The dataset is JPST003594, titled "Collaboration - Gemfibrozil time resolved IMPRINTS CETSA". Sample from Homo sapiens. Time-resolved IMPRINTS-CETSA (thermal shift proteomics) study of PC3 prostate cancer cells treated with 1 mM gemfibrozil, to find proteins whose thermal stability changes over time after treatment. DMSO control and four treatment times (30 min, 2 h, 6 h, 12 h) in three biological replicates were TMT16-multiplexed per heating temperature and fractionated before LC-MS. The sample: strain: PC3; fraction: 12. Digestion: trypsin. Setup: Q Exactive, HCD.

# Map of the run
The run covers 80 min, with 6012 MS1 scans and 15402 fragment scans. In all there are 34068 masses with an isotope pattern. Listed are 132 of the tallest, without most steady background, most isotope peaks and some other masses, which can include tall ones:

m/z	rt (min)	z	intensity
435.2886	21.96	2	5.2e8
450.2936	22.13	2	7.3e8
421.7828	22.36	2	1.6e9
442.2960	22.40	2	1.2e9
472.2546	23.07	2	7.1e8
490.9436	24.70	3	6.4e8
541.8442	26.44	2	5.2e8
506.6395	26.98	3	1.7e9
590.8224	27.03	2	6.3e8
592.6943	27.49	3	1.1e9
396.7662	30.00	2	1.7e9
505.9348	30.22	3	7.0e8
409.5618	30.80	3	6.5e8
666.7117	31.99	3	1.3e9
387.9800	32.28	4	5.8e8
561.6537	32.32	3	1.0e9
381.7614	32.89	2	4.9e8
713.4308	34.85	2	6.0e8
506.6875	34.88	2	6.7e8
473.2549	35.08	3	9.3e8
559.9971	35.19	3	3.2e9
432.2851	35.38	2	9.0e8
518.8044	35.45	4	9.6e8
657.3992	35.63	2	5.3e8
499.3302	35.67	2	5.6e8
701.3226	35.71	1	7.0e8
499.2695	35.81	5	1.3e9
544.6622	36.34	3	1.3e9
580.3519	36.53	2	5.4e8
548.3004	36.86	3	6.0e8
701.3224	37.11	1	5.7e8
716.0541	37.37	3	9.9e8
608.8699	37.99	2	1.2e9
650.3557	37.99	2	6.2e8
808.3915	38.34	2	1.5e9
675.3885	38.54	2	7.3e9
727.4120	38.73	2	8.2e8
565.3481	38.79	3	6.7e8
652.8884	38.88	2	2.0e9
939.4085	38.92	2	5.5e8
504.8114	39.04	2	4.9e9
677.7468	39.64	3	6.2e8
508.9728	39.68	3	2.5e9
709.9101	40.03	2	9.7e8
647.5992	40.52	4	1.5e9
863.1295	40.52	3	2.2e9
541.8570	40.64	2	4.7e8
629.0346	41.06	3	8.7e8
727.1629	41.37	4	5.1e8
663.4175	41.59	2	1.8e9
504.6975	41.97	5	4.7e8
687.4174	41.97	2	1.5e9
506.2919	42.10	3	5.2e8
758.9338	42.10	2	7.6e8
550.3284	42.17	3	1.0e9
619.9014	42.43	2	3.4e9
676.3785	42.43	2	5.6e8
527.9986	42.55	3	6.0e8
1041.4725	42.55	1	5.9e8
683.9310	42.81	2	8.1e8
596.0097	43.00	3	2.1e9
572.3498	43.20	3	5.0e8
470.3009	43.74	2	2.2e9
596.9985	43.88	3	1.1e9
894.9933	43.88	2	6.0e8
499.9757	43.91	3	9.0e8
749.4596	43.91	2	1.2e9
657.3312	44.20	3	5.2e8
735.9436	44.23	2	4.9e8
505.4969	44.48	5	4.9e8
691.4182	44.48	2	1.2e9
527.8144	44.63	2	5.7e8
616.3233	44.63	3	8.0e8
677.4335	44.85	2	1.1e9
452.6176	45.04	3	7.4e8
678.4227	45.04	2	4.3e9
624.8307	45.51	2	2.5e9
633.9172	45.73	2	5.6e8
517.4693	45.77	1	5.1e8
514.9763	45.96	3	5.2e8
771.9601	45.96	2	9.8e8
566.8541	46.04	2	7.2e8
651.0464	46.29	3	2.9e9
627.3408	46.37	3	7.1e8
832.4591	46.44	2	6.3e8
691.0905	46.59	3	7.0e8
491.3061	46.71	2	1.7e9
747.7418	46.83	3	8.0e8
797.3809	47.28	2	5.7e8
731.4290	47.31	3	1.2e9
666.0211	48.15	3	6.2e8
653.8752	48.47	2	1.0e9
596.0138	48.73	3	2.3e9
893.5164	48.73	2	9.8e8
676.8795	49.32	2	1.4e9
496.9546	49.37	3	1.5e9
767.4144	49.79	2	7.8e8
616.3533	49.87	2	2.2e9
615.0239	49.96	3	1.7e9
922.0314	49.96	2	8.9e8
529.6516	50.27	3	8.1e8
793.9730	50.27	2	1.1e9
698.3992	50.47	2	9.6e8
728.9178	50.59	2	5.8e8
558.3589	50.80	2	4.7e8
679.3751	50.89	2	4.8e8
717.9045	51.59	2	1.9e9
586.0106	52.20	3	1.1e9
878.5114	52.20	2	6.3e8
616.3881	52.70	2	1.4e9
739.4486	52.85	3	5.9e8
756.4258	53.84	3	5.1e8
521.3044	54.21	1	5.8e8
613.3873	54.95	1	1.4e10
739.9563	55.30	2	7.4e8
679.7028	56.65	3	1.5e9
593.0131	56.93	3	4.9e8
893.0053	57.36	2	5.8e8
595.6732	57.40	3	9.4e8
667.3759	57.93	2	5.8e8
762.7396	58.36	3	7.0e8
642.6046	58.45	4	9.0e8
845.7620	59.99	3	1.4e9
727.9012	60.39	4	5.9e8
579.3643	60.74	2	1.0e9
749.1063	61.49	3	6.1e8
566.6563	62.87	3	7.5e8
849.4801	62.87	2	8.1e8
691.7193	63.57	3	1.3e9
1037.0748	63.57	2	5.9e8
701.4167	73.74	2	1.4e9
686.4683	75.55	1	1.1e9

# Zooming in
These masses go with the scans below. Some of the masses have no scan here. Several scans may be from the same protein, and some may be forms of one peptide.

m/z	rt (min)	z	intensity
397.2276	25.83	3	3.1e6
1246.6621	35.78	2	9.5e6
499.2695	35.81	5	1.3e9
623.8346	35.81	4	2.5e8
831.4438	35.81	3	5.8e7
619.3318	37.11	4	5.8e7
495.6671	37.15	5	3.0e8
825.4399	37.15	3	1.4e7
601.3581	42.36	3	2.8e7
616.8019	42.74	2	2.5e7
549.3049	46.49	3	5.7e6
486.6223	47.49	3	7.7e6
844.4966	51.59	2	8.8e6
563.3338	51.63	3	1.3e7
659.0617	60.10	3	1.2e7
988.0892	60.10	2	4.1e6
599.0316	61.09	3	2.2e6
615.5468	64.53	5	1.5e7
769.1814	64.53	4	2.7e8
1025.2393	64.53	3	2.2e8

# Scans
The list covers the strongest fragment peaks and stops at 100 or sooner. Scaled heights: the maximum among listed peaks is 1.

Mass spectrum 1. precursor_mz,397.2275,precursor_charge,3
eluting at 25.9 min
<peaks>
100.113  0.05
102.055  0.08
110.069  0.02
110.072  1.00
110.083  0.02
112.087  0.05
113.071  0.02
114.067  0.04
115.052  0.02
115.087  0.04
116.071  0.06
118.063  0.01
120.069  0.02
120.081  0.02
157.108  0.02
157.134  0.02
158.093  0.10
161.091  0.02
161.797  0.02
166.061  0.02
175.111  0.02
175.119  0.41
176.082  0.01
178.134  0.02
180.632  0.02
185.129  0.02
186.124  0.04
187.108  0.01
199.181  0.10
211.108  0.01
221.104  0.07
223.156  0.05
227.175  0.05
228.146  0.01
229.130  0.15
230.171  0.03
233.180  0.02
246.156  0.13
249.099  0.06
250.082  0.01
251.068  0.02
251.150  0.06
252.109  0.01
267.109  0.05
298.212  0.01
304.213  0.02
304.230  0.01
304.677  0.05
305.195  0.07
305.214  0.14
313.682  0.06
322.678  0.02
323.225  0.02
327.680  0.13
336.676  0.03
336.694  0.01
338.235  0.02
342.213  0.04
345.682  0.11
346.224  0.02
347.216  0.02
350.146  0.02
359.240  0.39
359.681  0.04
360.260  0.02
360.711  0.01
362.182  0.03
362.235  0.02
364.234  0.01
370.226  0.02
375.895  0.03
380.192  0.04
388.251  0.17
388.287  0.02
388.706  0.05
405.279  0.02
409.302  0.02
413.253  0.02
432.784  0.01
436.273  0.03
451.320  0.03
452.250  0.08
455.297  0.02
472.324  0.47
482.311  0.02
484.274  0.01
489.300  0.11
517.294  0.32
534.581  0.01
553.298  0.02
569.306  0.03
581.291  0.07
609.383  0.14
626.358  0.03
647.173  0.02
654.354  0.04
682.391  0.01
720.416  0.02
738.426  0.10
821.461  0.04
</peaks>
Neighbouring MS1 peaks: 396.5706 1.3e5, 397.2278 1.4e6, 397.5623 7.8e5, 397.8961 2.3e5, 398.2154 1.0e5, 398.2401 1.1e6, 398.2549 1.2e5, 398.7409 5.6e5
Match: (+304.21)-M(+15.99)Q(+0.98)HLIAR (prob. 99%)
From: Pyruvate kinase PKM (PKM, P14618)
Interpreted peaks: 175.119 is y1+, 246.156 is y2+, 359.240 is y3+, 472.324 is y4+, 609.383 is y5+, 305.195 is y5++, 738.426 is y6+, 452.250 is b1+, 581.291 is b2+, 359.681 is b3++, 157.108 is y1-H2O+, 158.093 is y1-NH3+, 228.146 is y2-H2O+, 229.130 is y2-NH3+, 342.213 is y3-NH3+, 455.297 is y4-NH3+, 517.294 is b2-CH4SO+, 654.354 is b3-CH4SO+, 553.298 is a2+, 375.895 is prec-CH4SO+++, 157.134 is IA-CO internal, 185.129 is IA internal, 199.181 is LI-CO internal, 223.156 is HL-CO internal, 227.175 is LI internal, 251.150 is HL internal, 267.109 is Q(+0.98)H internal, 298.212 is LIA internal, 364.234 is HLI internal, 380.192 is Q(+0.98)HL internal, 110.072 is Imm-H, 112.087 is Imm-R-NH3, 305.214 is intact tag

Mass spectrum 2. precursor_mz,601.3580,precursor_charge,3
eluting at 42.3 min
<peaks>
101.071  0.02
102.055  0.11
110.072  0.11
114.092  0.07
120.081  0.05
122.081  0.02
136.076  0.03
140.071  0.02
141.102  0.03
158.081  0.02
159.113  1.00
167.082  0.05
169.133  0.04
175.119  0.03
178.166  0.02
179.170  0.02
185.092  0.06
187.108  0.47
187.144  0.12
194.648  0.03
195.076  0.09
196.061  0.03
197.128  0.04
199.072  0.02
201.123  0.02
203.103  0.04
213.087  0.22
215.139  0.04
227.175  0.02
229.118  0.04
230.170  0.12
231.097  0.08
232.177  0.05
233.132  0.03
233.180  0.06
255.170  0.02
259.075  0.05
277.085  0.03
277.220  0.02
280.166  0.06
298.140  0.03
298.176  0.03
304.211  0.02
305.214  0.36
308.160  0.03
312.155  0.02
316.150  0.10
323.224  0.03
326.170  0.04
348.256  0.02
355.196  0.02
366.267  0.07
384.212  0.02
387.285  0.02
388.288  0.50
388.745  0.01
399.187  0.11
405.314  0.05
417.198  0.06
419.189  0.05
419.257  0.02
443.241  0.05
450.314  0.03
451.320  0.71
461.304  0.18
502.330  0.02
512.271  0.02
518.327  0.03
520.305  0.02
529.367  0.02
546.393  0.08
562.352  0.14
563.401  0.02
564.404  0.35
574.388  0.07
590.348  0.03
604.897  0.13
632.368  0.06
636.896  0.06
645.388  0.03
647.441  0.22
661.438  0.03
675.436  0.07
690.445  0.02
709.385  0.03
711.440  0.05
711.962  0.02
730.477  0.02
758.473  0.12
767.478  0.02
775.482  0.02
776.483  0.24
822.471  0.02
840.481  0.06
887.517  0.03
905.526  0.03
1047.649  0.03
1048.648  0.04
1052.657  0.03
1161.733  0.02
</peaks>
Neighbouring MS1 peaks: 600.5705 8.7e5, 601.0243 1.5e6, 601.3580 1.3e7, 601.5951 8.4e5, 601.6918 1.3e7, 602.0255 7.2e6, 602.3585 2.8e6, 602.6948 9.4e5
Match: SVETLK(+304.21)EM(+15.99)IK(+304.21) (prob. 99%)
From: Pyruvate kinase PKM (PKM, P14618)
Interpreted peaks: 451.320 is y1+, 564.404 is y2+, 711.440 is y3+, 840.481 is y4+, 636.896 is y5++, 187.108 is b2+, 316.150 is b3+, 417.198 is b4+, 546.393 is y2-H2O+, 647.441 is y3-CH4SO+, 776.483 is y4-CH4SO+, 822.471 is y4-H2O+, 604.897 is y5-CH4SO++, 298.140 is b3-H2O+, 399.187 is b4-H2O+, 512.271 is b5-H2O+, 159.113 is a2+, 675.436 is LK(+304.21)E internal, 709.385 is K(+304.21)EM(+15.99) internal, 102.055 is Imm-E, 305.214 is intact tag

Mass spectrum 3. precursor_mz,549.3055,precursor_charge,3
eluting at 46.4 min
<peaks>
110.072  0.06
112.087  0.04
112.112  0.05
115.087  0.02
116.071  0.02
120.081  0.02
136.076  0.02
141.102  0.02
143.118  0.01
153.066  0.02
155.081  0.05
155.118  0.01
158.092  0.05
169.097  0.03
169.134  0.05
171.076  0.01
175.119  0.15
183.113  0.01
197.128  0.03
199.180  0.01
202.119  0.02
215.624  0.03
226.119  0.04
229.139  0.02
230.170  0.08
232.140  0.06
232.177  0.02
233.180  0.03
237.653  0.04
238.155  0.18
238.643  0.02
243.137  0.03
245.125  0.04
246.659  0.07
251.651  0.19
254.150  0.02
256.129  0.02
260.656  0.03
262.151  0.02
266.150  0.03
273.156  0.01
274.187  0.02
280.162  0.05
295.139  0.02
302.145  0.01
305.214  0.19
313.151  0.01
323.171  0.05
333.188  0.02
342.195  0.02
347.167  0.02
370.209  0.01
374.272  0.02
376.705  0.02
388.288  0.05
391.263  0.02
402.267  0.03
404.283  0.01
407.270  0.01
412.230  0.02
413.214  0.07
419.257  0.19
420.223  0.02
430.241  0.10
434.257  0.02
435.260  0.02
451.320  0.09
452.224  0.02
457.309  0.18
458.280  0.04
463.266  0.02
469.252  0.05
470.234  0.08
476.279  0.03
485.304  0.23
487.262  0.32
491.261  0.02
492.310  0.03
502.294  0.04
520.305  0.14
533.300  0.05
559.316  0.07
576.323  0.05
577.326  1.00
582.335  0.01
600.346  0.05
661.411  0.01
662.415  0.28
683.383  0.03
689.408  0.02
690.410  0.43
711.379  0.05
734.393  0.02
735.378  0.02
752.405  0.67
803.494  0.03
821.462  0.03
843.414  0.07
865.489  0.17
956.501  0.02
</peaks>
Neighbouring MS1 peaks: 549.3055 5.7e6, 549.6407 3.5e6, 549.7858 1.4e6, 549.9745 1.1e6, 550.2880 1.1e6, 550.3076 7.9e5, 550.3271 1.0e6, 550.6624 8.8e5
Match: (+304.21)-NTGIIC(+57.02)T(-18.01)IGPASR (prob. 90%)
From: Pyruvate kinase PKM (PKM, P14618)
Interpreted peaks: 175.119 is y1+, 262.151 is y2+, 333.188 is y3+, 430.241 is y4+, 215.624 is y4++, 487.262 is y5+, 600.346 is y6+, 683.383 is y7+, 342.195 is y7++, 843.414 is y8+, 956.501 is y9+, 419.257 is b1+, 520.305 is b2+, 577.326 is b3+, 690.410 is b4+, 803.494 is b5+, 158.092 is y1-NH3+, 245.125 is y2-NH3+, 412.230 is y4-H2O+, 413.214 is y4-NH3+, 469.252 is y5-H2O+, 470.234 is y5-NH3+, 582.335 is y6-H2O+, 502.294 is b2-H2O+, 559.316 is b3-H2O+, 391.263 is a1+, 492.310 is a2+, 662.415 is a4+, 141.102 is PA-CO internal, 155.081 is GP internal, 169.097 is PA internal, 169.134 is T(-18.01)I-CO internal, 197.128 is T(-18.01)I internal, 226.119 is GPA internal, 254.150 is T(-18.01)IG internal, 256.129 is PAS internal, 313.151 is GPAS internal, 112.087 is Imm-R-NH3, 305.214 is intact tag

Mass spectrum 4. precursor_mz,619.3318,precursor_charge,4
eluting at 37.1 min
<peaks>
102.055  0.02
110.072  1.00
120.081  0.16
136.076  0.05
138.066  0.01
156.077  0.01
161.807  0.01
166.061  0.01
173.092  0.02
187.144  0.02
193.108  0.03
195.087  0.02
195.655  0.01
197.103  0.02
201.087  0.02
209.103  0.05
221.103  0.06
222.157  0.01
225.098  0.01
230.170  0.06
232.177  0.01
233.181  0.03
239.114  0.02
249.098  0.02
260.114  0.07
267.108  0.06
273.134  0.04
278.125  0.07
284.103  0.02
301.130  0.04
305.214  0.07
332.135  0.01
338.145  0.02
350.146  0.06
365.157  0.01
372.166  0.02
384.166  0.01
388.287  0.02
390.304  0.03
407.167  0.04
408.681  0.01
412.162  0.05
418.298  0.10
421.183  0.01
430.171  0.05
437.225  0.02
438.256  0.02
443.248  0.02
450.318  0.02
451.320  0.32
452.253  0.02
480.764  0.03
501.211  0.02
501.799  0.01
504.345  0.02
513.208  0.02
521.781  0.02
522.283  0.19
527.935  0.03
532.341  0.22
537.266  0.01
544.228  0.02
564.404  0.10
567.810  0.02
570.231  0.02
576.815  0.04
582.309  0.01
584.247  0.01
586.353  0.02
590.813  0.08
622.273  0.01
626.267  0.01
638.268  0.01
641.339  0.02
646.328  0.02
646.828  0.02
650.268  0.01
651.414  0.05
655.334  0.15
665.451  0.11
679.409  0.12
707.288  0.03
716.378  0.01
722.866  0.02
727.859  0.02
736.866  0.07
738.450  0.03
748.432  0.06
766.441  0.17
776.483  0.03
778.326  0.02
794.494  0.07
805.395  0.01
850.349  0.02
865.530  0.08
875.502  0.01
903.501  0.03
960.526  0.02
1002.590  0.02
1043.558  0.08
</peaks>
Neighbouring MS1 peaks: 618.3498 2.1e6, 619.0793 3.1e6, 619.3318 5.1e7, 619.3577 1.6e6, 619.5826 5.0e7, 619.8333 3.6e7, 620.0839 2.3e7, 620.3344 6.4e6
Match: (+304.21)-LNFSHGT(-18.01)HEYHAETIK(+304.21) (prob. 90%)
From: Pyruvate kinase PKM (PKM, P14618)
Interpreted peaks: 451.320 is y1+, 564.404 is y2+, 665.451 is y3+, 794.494 is y4+, 865.530 is y5+, 1002.590 is y6+, 501.799 is y6++, 716.378 is y9++, 418.298 is b1+, 532.341 is b2+, 679.409 is b3+, 766.441 is b4+, 903.501 is b5+, 452.253 is b5++, 960.526 is b6+, 480.764 is b6++, 1043.558 is b7+, 522.283 is b7++, 590.813 is b8++, 655.334 is b9++, 437.225 is b9+++, 736.866 is b10++, 805.395 is b11++, 537.266 is b11+++, 776.483 is y4-H2O+, 748.432 is b4-H2O+, 443.248 is b5-H2O++, 646.328 is b9-H2O++, 727.859 is b10-H2O++, 390.304 is a1+, 504.345 is a2+, 651.414 is a3+, 738.450 is a4+, 875.502 is a5+, 173.092 is AE-CO internal, 193.108 is T(-18.01)H-CO internal, 195.087 is HG internal, 197.103 is SH-CO internal, 201.087 is AE internal, 209.103 is HA internal, 221.103 is T(-18.01)H internal, 225.098 is SH internal, 239.114 is HE-CO internal, 249.098 is HE-H2O internal, 260.114 is HGT(-18.01)-H2O internal, 267.108 is HE internal, 273.134 is YH-CO internal, 278.125 is HGT(-18.01) internal, 301.130 is YH internal, 332.135 is T(-18.01)HE-H2O internal, 338.145 is HAE internal, 350.146 is T(-18.01)HE internal, 365.157 is SHGT(-18.01) internal, 372.166 is FSH internal, 407.167 is GT(-18.01)HE internal, 412.162 is HEY-H2O internal, 430.171 is HEY internal, 501.211 is EYHA internal, 513.208 is T(-18.01)HEY internal, 102.055 is Imm-E, 110.072 is Imm-H, 120.081 is Imm-F, 136.076 is Imm-Y, 305.214 is intact tag, 646.828 is b9-H2O++ 13C

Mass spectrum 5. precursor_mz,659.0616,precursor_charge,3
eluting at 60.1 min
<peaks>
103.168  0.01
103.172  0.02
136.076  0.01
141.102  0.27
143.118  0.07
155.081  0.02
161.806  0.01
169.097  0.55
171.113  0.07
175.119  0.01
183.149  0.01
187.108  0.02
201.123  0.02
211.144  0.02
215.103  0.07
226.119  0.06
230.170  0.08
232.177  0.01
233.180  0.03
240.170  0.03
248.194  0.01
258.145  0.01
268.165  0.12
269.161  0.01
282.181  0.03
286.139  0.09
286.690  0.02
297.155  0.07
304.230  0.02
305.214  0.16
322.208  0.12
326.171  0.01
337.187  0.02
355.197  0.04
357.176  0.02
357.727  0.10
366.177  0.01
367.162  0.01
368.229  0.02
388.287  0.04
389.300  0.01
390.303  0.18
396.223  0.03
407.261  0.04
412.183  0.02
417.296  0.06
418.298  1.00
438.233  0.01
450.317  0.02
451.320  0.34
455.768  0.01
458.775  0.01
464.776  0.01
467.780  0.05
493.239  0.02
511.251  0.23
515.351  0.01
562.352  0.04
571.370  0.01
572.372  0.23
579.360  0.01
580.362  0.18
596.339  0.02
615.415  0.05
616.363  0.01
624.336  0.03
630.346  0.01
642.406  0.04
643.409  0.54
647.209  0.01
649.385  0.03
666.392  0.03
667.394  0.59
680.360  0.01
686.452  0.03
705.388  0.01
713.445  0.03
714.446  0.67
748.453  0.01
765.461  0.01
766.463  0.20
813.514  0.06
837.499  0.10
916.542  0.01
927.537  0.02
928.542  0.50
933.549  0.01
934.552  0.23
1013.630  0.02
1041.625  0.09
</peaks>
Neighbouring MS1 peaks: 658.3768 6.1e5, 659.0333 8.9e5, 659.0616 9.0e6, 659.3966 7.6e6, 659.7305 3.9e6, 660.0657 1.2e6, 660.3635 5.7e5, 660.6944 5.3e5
Match: (+304.21)-LPGAAVDLPAVSEK(+304.21) (prob. 99%)
From: Pyruvate kinase PKM (PKM, P14618)
Interpreted peaks: 451.320 is y1+, 580.362 is y2+, 667.394 is y3+, 766.463 is y4+, 837.499 is y5+, 934.552 is y6+, 467.780 is y6++, 418.298 is b1+, 515.351 is b2+, 572.372 is b3+, 643.409 is b4+, 714.446 is b5+, 813.514 is b6+, 928.542 is b7+, 1041.625 is b8+, 562.352 is y2-H2O+, 649.385 is y3-H2O+, 748.453 is y4-H2O+, 916.542 is y6-H2O+, 458.775 is y6-H2O++, 390.303 is a1+, 615.415 is a4+, 686.452 is a5+, 1013.630 is a8+, 141.102 is PA-CO internal, 143.118 is AV-CO internal, 155.081 is PG internal, 169.097 is PA internal, 171.113 is AV internal, 183.149 is LP-CO internal, 187.108 is VS internal, 211.144 is LP internal, 215.103 is VD internal, 226.119 is PGA internal, 258.145 is AVS internal, 268.165 is PAV internal, 282.181 is LPA internal, 286.139 is AVD internal, 297.155 is PGAA internal, 326.171 is DLP internal, 355.197 is PAVS internal, 357.176 is AAVD internal, 396.223 is PGAAV internal, 511.251 is PGAAVD internal, 305.214 is intact tag

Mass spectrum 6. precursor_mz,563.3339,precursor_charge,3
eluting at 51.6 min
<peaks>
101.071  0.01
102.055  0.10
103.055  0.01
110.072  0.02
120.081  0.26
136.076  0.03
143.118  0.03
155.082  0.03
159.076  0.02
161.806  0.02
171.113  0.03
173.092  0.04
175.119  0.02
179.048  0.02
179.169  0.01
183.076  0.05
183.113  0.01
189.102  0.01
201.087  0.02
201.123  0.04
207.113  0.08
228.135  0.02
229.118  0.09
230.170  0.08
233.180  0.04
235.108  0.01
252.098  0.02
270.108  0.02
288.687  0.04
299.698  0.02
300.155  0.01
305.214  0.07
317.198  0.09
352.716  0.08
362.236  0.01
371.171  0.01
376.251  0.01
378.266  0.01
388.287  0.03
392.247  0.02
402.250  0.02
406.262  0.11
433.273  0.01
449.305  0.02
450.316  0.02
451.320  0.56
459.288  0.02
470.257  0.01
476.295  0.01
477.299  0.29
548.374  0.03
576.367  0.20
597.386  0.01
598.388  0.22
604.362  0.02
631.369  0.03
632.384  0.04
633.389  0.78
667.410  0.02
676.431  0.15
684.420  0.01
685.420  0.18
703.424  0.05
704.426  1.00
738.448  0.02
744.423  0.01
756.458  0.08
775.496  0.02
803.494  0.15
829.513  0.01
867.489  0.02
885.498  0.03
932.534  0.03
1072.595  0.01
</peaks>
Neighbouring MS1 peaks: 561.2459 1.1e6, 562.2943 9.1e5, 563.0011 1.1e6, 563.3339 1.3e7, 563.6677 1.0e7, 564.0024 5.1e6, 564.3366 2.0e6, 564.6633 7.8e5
Match: (+304.21)-TAVGAVEASFK(+304.21) (prob. 99%)
From: Pyruvate kinase PKM (PKM, P14618)
Interpreted peaks: 451.320 is y1+, 598.388 is y2+, 299.698 is y2++, 685.420 is y3+, 756.458 is y4+, 885.498 is y5+, 406.262 is b1+, 477.299 is b2+, 576.367 is b3+, 633.389 is b4+, 704.426 is b5+, 803.494 is b6+, 932.534 is b7+, 667.410 is y3-H2O+, 738.448 is y4-H2O+, 867.489 is y5-H2O+, 459.288 is b2-H2O+, 1072.595 is b9-H2O+, 378.266 is a1+, 449.305 is a2+, 548.374 is a3+, 676.431 is a5+, 775.496 is a6+, 143.118 is AV-CO internal, 159.076 is AS internal, 171.113 is AV internal, 173.092 is EA-CO internal, 183.076 is EA-H2O internal, 201.087 is EA internal, 201.123 is VE-CO internal, 207.113 is SF-CO internal, 228.135 is AVG internal, 229.118 is VE internal, 235.108 is SF internal, 300.155 is AVE internal, 102.055 is Imm-E, 120.081 is Imm-F, 305.214 is intact tag

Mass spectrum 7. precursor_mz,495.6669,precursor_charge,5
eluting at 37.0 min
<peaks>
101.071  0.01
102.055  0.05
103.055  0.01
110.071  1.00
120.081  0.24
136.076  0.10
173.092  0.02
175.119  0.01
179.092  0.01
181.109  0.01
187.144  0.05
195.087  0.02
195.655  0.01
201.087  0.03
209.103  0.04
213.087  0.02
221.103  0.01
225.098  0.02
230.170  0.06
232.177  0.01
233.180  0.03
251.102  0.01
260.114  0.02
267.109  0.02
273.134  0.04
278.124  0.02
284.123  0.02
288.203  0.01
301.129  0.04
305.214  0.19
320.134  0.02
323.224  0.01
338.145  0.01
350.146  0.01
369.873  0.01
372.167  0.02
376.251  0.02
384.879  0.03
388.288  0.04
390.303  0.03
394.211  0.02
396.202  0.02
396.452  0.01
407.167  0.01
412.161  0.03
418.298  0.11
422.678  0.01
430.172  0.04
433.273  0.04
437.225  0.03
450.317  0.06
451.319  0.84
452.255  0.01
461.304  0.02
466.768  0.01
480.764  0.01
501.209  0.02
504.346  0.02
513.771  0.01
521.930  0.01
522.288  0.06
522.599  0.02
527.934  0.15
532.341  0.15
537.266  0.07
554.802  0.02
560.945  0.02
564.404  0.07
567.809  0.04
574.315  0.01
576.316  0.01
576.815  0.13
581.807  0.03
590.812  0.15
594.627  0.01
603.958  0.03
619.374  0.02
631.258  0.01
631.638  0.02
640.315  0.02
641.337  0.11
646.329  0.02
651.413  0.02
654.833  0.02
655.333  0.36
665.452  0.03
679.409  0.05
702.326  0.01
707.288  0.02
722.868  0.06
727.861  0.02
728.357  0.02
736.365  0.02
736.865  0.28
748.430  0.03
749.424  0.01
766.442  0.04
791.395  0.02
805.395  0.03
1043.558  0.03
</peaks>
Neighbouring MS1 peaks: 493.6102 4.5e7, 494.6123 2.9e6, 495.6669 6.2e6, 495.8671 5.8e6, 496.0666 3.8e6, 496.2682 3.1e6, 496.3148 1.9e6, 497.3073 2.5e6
The same neutral mass as scan 4, in a different charge state and at about the same time. Recurring here: scan 4's b9++, b9+++, b10++, b11++, b11+++, y1+, y2+ and y3+.
Match: (+304.21)-LNFSHGT(-18.01)HEYHAETIK(+304.21) (prob. 90%)
From: Pyruvate kinase PKM (PKM, P14618)
Interpreted peaks: 451.319 is y1+, 564.404 is y2+, 665.452 is y3+, 433.273 is y5++, 418.298 is b1+, 532.341 is b2+, 679.409 is b3+, 766.442 is b4+, 452.255 is b5++, 480.764 is b6++, 1043.558 is b7+, 522.288 is b7++, 590.812 is b8++, 394.211 is b8+++, 655.333 is b9++, 437.225 is b9+++, 736.865 is b10++, 805.395 is b11++, 537.266 is b11+++, 560.945 is b12+++, 603.958 is b13+++, 748.430 is b4-H2O+, 513.771 is b7-NH3++, 581.807 is b8-H2O++, 646.329 is b9-H2O++, 727.861 is b10-H2O++, 728.357 is b10-NH3++, 390.303 is a1+, 504.346 is a2+, 651.413 is a3+, 173.092 is AE-CO internal, 181.109 is HA-CO internal, 195.087 is HG internal, 201.087 is AE internal, 209.103 is HA internal, 221.103 is T(-18.01)H internal, 225.098 is SH internal, 260.114 is HGT(-18.01)-H2O internal, 267.109 is HE internal, 273.134 is YH-CO internal, 278.124 is HGT(-18.01) internal, 301.129 is YH internal, 320.134 is HAE-H2O internal, 338.145 is HAE internal, 350.146 is T(-18.01)HE internal, 372.167 is FSH internal, 407.167 is GT(-18.01)HE internal, 412.161 is HEY-H2O internal, 430.172 is HEY internal, 501.209 is EYHA internal, 102.055 is Imm-E, 110.071 is Imm-H, 120.081 is Imm-F, 136.076 is Imm-Y, 305.214 is intact tag

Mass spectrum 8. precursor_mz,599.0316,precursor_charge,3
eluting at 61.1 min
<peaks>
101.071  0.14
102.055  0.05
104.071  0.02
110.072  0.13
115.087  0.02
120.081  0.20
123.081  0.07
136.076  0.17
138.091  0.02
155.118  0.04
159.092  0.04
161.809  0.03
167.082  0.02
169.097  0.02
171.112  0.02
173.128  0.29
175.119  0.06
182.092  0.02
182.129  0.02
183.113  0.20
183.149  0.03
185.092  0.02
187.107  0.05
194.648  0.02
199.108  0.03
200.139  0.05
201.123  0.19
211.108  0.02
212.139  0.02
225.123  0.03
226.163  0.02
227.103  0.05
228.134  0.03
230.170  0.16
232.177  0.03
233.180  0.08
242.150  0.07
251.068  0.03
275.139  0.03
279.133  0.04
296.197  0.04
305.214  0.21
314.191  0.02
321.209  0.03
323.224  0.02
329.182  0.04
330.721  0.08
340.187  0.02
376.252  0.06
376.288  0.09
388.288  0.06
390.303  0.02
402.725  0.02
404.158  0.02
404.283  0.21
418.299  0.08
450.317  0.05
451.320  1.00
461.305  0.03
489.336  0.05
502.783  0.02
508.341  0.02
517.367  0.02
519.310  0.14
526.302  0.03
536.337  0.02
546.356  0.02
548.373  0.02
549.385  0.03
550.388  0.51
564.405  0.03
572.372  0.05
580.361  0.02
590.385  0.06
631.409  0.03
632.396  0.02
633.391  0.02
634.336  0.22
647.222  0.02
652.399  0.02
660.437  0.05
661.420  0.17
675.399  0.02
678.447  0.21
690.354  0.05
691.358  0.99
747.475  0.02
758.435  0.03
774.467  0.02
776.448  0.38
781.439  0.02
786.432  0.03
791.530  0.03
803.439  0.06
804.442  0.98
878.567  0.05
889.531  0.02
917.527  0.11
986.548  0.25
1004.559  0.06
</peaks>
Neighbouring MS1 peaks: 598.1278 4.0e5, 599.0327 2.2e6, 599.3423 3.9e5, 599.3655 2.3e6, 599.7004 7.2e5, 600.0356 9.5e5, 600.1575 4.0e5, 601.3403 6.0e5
Match: (+304.21)-VDDGLISLQVK(+304.21) (prob. 99%)
From: Pyruvate kinase PKM (PKM, P14618)
Interpreted peaks: 451.320 is y1+, 226.163 is y1++, 550.388 is y2+, 678.447 is y3+, 791.530 is y4+, 878.567 is y5+, 404.283 is b1+, 519.310 is b2+, 634.336 is b3+, 691.358 is b4+, 804.442 is b5+, 917.527 is b6+, 1004.559 is b7+, 660.437 is y3-H2O+, 661.420 is y3-NH3+, 572.372 is y8-H2O++, 786.432 is b5-H2O+, 986.548 is b7-H2O+, 376.288 is a1+, 776.448 is a5+, 889.531 is a6+, 171.112 is GL internal, 173.128 is IS-CO internal, 183.113 is IS-H2O internal, 200.139 is QV-CO internal, 201.123 is IS internal, 228.134 is QV internal, 242.150 is LQ internal, 329.182 is SLQ internal, 101.071 is Imm-Q, 305.214 is intact tag

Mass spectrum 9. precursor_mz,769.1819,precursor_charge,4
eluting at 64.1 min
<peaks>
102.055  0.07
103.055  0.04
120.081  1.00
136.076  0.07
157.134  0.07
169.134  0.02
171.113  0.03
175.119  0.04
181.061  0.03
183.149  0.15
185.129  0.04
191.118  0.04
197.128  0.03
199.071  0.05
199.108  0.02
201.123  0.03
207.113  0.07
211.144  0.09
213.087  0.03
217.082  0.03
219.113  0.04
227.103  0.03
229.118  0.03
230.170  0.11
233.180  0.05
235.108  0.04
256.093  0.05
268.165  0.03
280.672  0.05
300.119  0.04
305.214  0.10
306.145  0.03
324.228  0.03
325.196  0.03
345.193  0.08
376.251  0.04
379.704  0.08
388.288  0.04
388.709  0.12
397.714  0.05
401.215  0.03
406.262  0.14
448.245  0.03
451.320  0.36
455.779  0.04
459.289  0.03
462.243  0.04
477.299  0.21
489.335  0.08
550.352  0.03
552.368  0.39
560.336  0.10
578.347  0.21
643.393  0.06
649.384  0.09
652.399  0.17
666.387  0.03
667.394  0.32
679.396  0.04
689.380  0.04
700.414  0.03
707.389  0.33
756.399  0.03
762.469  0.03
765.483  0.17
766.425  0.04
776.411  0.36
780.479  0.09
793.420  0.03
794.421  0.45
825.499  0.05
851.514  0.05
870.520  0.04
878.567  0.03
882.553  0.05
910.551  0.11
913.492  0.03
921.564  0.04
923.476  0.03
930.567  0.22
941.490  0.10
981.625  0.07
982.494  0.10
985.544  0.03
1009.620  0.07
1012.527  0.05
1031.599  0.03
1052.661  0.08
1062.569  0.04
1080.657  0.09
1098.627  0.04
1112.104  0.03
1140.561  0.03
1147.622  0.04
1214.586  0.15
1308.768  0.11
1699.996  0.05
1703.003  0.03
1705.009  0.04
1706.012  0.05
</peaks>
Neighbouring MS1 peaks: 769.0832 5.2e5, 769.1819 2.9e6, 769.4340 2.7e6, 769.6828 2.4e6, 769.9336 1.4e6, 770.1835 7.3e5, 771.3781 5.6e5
Match: (+304.21)-TATESFASDPILYRPVAVALDTK(+304.21) (prob. 99%)
From: Pyruvate kinase PKM (PKM, P14618)
Interpreted peaks: 451.320 is y1+, 552.368 is y2+, 667.394 is y3+, 780.479 is y4+, 851.514 is y5+, 825.499 is y12++, 930.567 is y14++, 1031.599 is y16++, 406.262 is b1+, 477.299 is b2+, 578.347 is b3+, 707.389 is b4+, 794.421 is b5+, 941.490 is b6+, 1012.527 is b7+, 1214.586 is b9+, 1062.569 is b17++, 1112.104 is b18++, 1147.622 is b19++, 649.384 is y3-H2O+, 325.196 is y3-H2O++, 762.469 is y4-H2O+, 921.564 is y14-H2O++, 459.289 is b2-H2O+, 560.336 is b3-H2O+, 689.380 is b4-H2O+, 776.411 is b5-H2O+, 923.476 is b6-H2O+, 550.352 is a3+, 679.396 is a4+, 766.425 is a5+, 913.492 is a6+, 157.134 is AL-CO internal, 169.134 is PV-CO internal, 171.113 is VA internal, 183.149 is PI-CO internal, 185.129 is AL internal, 191.118 is FA-CO internal, 197.128 is PV internal, 199.071 is ES-H2O internal, 201.123 is LD-CO internal, 207.113 is SF-CO internal, 211.144 is PI internal, 213.087 is DP internal, 217.082 is ES internal, 219.113 is FA internal, 229.118 is LD internal, 235.108 is SF internal, 268.165 is PVA internal, 300.119 is SDP internal, 306.145 is SFA internal, 324.228 is PIL internal, 643.393 is PILYR internal, 102.055 is Imm-E, 120.081 is Imm-F, 136.076 is Imm-Y, 305.214 is intact tag

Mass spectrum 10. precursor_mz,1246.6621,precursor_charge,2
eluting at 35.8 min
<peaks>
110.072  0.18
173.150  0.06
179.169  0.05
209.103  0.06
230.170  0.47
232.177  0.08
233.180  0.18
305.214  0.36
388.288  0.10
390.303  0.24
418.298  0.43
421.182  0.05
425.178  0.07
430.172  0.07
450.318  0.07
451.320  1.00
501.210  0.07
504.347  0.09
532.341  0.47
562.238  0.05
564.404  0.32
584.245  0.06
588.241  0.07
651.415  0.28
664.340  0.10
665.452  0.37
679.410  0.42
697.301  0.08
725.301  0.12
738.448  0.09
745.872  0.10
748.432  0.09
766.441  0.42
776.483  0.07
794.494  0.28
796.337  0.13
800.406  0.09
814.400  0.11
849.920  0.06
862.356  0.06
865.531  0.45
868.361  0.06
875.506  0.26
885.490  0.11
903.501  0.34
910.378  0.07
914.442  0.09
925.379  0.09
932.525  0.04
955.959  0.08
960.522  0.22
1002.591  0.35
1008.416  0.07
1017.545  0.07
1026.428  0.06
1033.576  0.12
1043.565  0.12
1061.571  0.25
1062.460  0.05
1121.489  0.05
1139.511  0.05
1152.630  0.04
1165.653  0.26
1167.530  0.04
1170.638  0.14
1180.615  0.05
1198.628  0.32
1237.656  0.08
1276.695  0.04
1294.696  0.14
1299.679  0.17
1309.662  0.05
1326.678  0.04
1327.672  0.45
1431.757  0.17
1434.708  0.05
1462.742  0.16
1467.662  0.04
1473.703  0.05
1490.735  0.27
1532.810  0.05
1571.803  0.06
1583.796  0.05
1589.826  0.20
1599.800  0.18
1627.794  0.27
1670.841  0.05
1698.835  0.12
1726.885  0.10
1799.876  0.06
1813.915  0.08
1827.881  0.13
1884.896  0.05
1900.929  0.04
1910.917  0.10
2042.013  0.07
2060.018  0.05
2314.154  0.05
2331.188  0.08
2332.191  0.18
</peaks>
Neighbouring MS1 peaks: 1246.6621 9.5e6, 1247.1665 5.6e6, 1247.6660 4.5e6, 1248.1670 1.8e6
Compared with scan 7, this peptide measures about 18.01 Da heavier. Shared peaks include scan 7's b1+, b2+, b3+, b4+, y1+, y2+ and y3+. Shifted by that mass, divided by the ion's charge: that scan's b7+ to 1061.571, b9++ to 664.340, b10++ to 745.872, b11++ to 814.400.
Match: (+304.21)-LNFSHGTHEYHAETIK(+304.21) (prob. 99%)
From: Pyruvate kinase PKM (PKM, P14618)
Interpreted peaks: 451.320 is y1+, 564.404 is y2+, 665.452 is y3+, 794.494 is y4+, 865.531 is y5+, 1002.591 is y6+, 1165.653 is y7+, 1294.696 is y8+, 1431.757 is y9+, 1532.810 is y10+, 1589.826 is y11+, 1726.885 is y12+, 1813.915 is y13+, 418.298 is b1+, 532.341 is b2+, 679.410 is b3+, 766.441 is b4+, 903.501 is b5+, 960.522 is b6+, 1061.571 is b7+, 1198.628 is b8+, 1327.672 is b9+, 664.340 is b9++, 1490.735 is b10+, 745.872 is b10++, 1627.794 is b11+, 814.400 is b11++, 1698.835 is b12+, 849.920 is b12++, 1827.881 is b13+, 914.442 is b13++, 2042.013 is b15+, 776.483 is y4-H2O+, 1276.695 is y8-H2O+, 1571.803 is y11-H2O+, 748.432 is b4-H2O+, 885.490 is b5-H2O+, 1043.565 is b7-H2O+, 1180.615 is b8-H2O+, 1309.662 is b9-H2O+, 1473.703 is b10-NH3+, 1910.917 is b14-H2O+, 955.959 is b14-H2O++, 390.303 is a1+, 504.347 is a2+, 651.415 is a3+, 738.448 is a4+, 875.506 is a5+, 932.525 is a6+, 1033.576 is a7+, 1170.638 is a8+, 1299.679 is a9+, 1462.742 is a10+, 1599.800 is a11+, 1670.841 is a12+, 1799.876 is a13+, 1237.656 is prec-H2O++, 209.103 is HA internal, 425.178 is GTHE internal, 430.172 is HEY internal, 501.210 is EYHA internal, 110.072 is Imm-H, 305.214 is intact tag

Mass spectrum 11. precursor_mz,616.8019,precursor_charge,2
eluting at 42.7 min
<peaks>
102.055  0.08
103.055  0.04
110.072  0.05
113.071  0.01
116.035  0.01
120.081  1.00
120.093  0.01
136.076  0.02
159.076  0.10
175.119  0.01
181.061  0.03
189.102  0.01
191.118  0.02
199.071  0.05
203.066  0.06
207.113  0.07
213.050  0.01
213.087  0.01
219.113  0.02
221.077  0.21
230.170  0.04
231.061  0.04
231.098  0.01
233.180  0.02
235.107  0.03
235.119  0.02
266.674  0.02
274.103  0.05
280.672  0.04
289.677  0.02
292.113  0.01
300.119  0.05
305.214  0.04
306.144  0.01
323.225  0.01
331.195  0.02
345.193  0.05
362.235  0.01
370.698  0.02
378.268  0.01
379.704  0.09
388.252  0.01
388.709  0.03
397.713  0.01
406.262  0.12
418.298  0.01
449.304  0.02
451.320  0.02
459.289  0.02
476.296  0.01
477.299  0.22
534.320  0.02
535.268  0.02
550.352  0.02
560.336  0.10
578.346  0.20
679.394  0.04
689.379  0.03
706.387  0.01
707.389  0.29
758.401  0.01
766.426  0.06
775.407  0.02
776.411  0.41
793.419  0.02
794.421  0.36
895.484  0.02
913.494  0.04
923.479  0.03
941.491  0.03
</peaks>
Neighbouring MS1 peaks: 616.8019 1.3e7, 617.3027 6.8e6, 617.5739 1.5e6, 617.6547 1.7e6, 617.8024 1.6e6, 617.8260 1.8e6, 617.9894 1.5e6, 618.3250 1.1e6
Compared with scan 9, this peptide measures about 1841.11 Da lighter. Recurring here: scan 9's b1+, b2+, b3+, b4+, b5+ and b6+.
Match: (+304.21)-TATESFASD (prob. 99%)
From: Pyruvate kinase PKM (PKM, P14618)
Interpreted peaks: 221.077 is y2+, 292.113 is y3+, 406.262 is b1+, 477.299 is b2+, 578.346 is b3+, 707.389 is b4+, 794.421 is b5+, 941.491 is b6+, 116.035 is y1-H2O+, 203.066 is y2-H2O+, 274.103 is y3-H2O+, 459.289 is b2-H2O+, 560.336 is b3-H2O+, 689.379 is b4-H2O+, 776.411 is b5-H2O+, 923.479 is b6-H2O+, 378.268 is a1+, 449.304 is a2+, 550.352 is a3+, 679.394 is a4+, 766.426 is a5+, 913.494 is a6+, 159.076 is AS internal, 191.118 is FA-CO internal, 207.113 is SF-CO internal, 213.087 is TE-H2O internal, 219.113 is FA internal, 231.098 is TE internal, 235.107 is SF internal, 306.144 is SFA internal, 102.055 is Imm-E, 120.081 is Imm-F, 305.214 is intact tag

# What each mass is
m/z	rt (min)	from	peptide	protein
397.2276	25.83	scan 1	(+304.21)-M(+15.99)Q(+0.98)HLIAR	PKM
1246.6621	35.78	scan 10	(+304.21)-LNFSHGTHEYHAETIK(+304.21)	PKM
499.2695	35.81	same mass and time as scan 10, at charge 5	(+304.21)-LNFSHGTHEYHAETIK(+304.21)	PKM
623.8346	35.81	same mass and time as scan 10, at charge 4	(+304.21)-LNFSHGTHEYHAETIK(+304.21)	PKM
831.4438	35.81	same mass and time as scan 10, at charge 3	(+304.21)-LNFSHGTHEYHAETIK(+304.21)	PKM
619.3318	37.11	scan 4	(+304.21)-LNFSHGT(-18.01)HEYHAETIK(+304.21)	PKM
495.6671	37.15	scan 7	(+304.21)-LNFSHGT(-18.01)HEYHAETIK(+304.21)	PKM
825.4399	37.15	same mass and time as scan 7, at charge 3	(+304.21)-LNFSHGT(-18.01)HEYHAETIK(+304.21)	PKM
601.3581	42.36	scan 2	SVETLK(+304.21)EM(+15.99)IK(+304.21)	PKM
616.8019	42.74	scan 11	(+304.21)-TATESFASD	PKM
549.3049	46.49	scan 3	(+304.21)-NTGIIC(+57.02)T(-18.01)IGPASR	PKM
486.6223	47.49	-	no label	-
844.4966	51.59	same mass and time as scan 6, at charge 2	(+304.21)-TAVGAVEASFK(+304.21)	PKM
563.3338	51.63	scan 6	(+304.21)-TAVGAVEASFK(+304.21)	PKM
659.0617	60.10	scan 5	(+304.21)-LPGAAVDLPAVSEK(+304.21)	PKM
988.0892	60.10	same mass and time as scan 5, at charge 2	(+304.21)-LPGAAVDLPAVSEK(+304.21)	PKM
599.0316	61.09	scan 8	(+304.21)-VDDGLISLQVK(+304.21)	PKM
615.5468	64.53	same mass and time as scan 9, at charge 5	(+304.21)-TATESFASDPILYRPVAVALDTK(+304.21)	PKM
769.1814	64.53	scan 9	(+304.21)-TATESFASDPILYRPVAVALDTK(+304.21)	PKM
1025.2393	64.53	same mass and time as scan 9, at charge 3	(+304.21)-TATESFASDPILYRPVAVALDTK(+304.21)	PKM

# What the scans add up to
- Scans 1, 2, 3, 4, 5, 6, 7, 8, 9, 10 and 11: 9 peptides of Pyruvate kinase PKM (PKM, P14618). These scans cover residues 44-66, 74-89, 93-115, 176-186, 211-224, 377-383 and 412-422 of its 531 residues.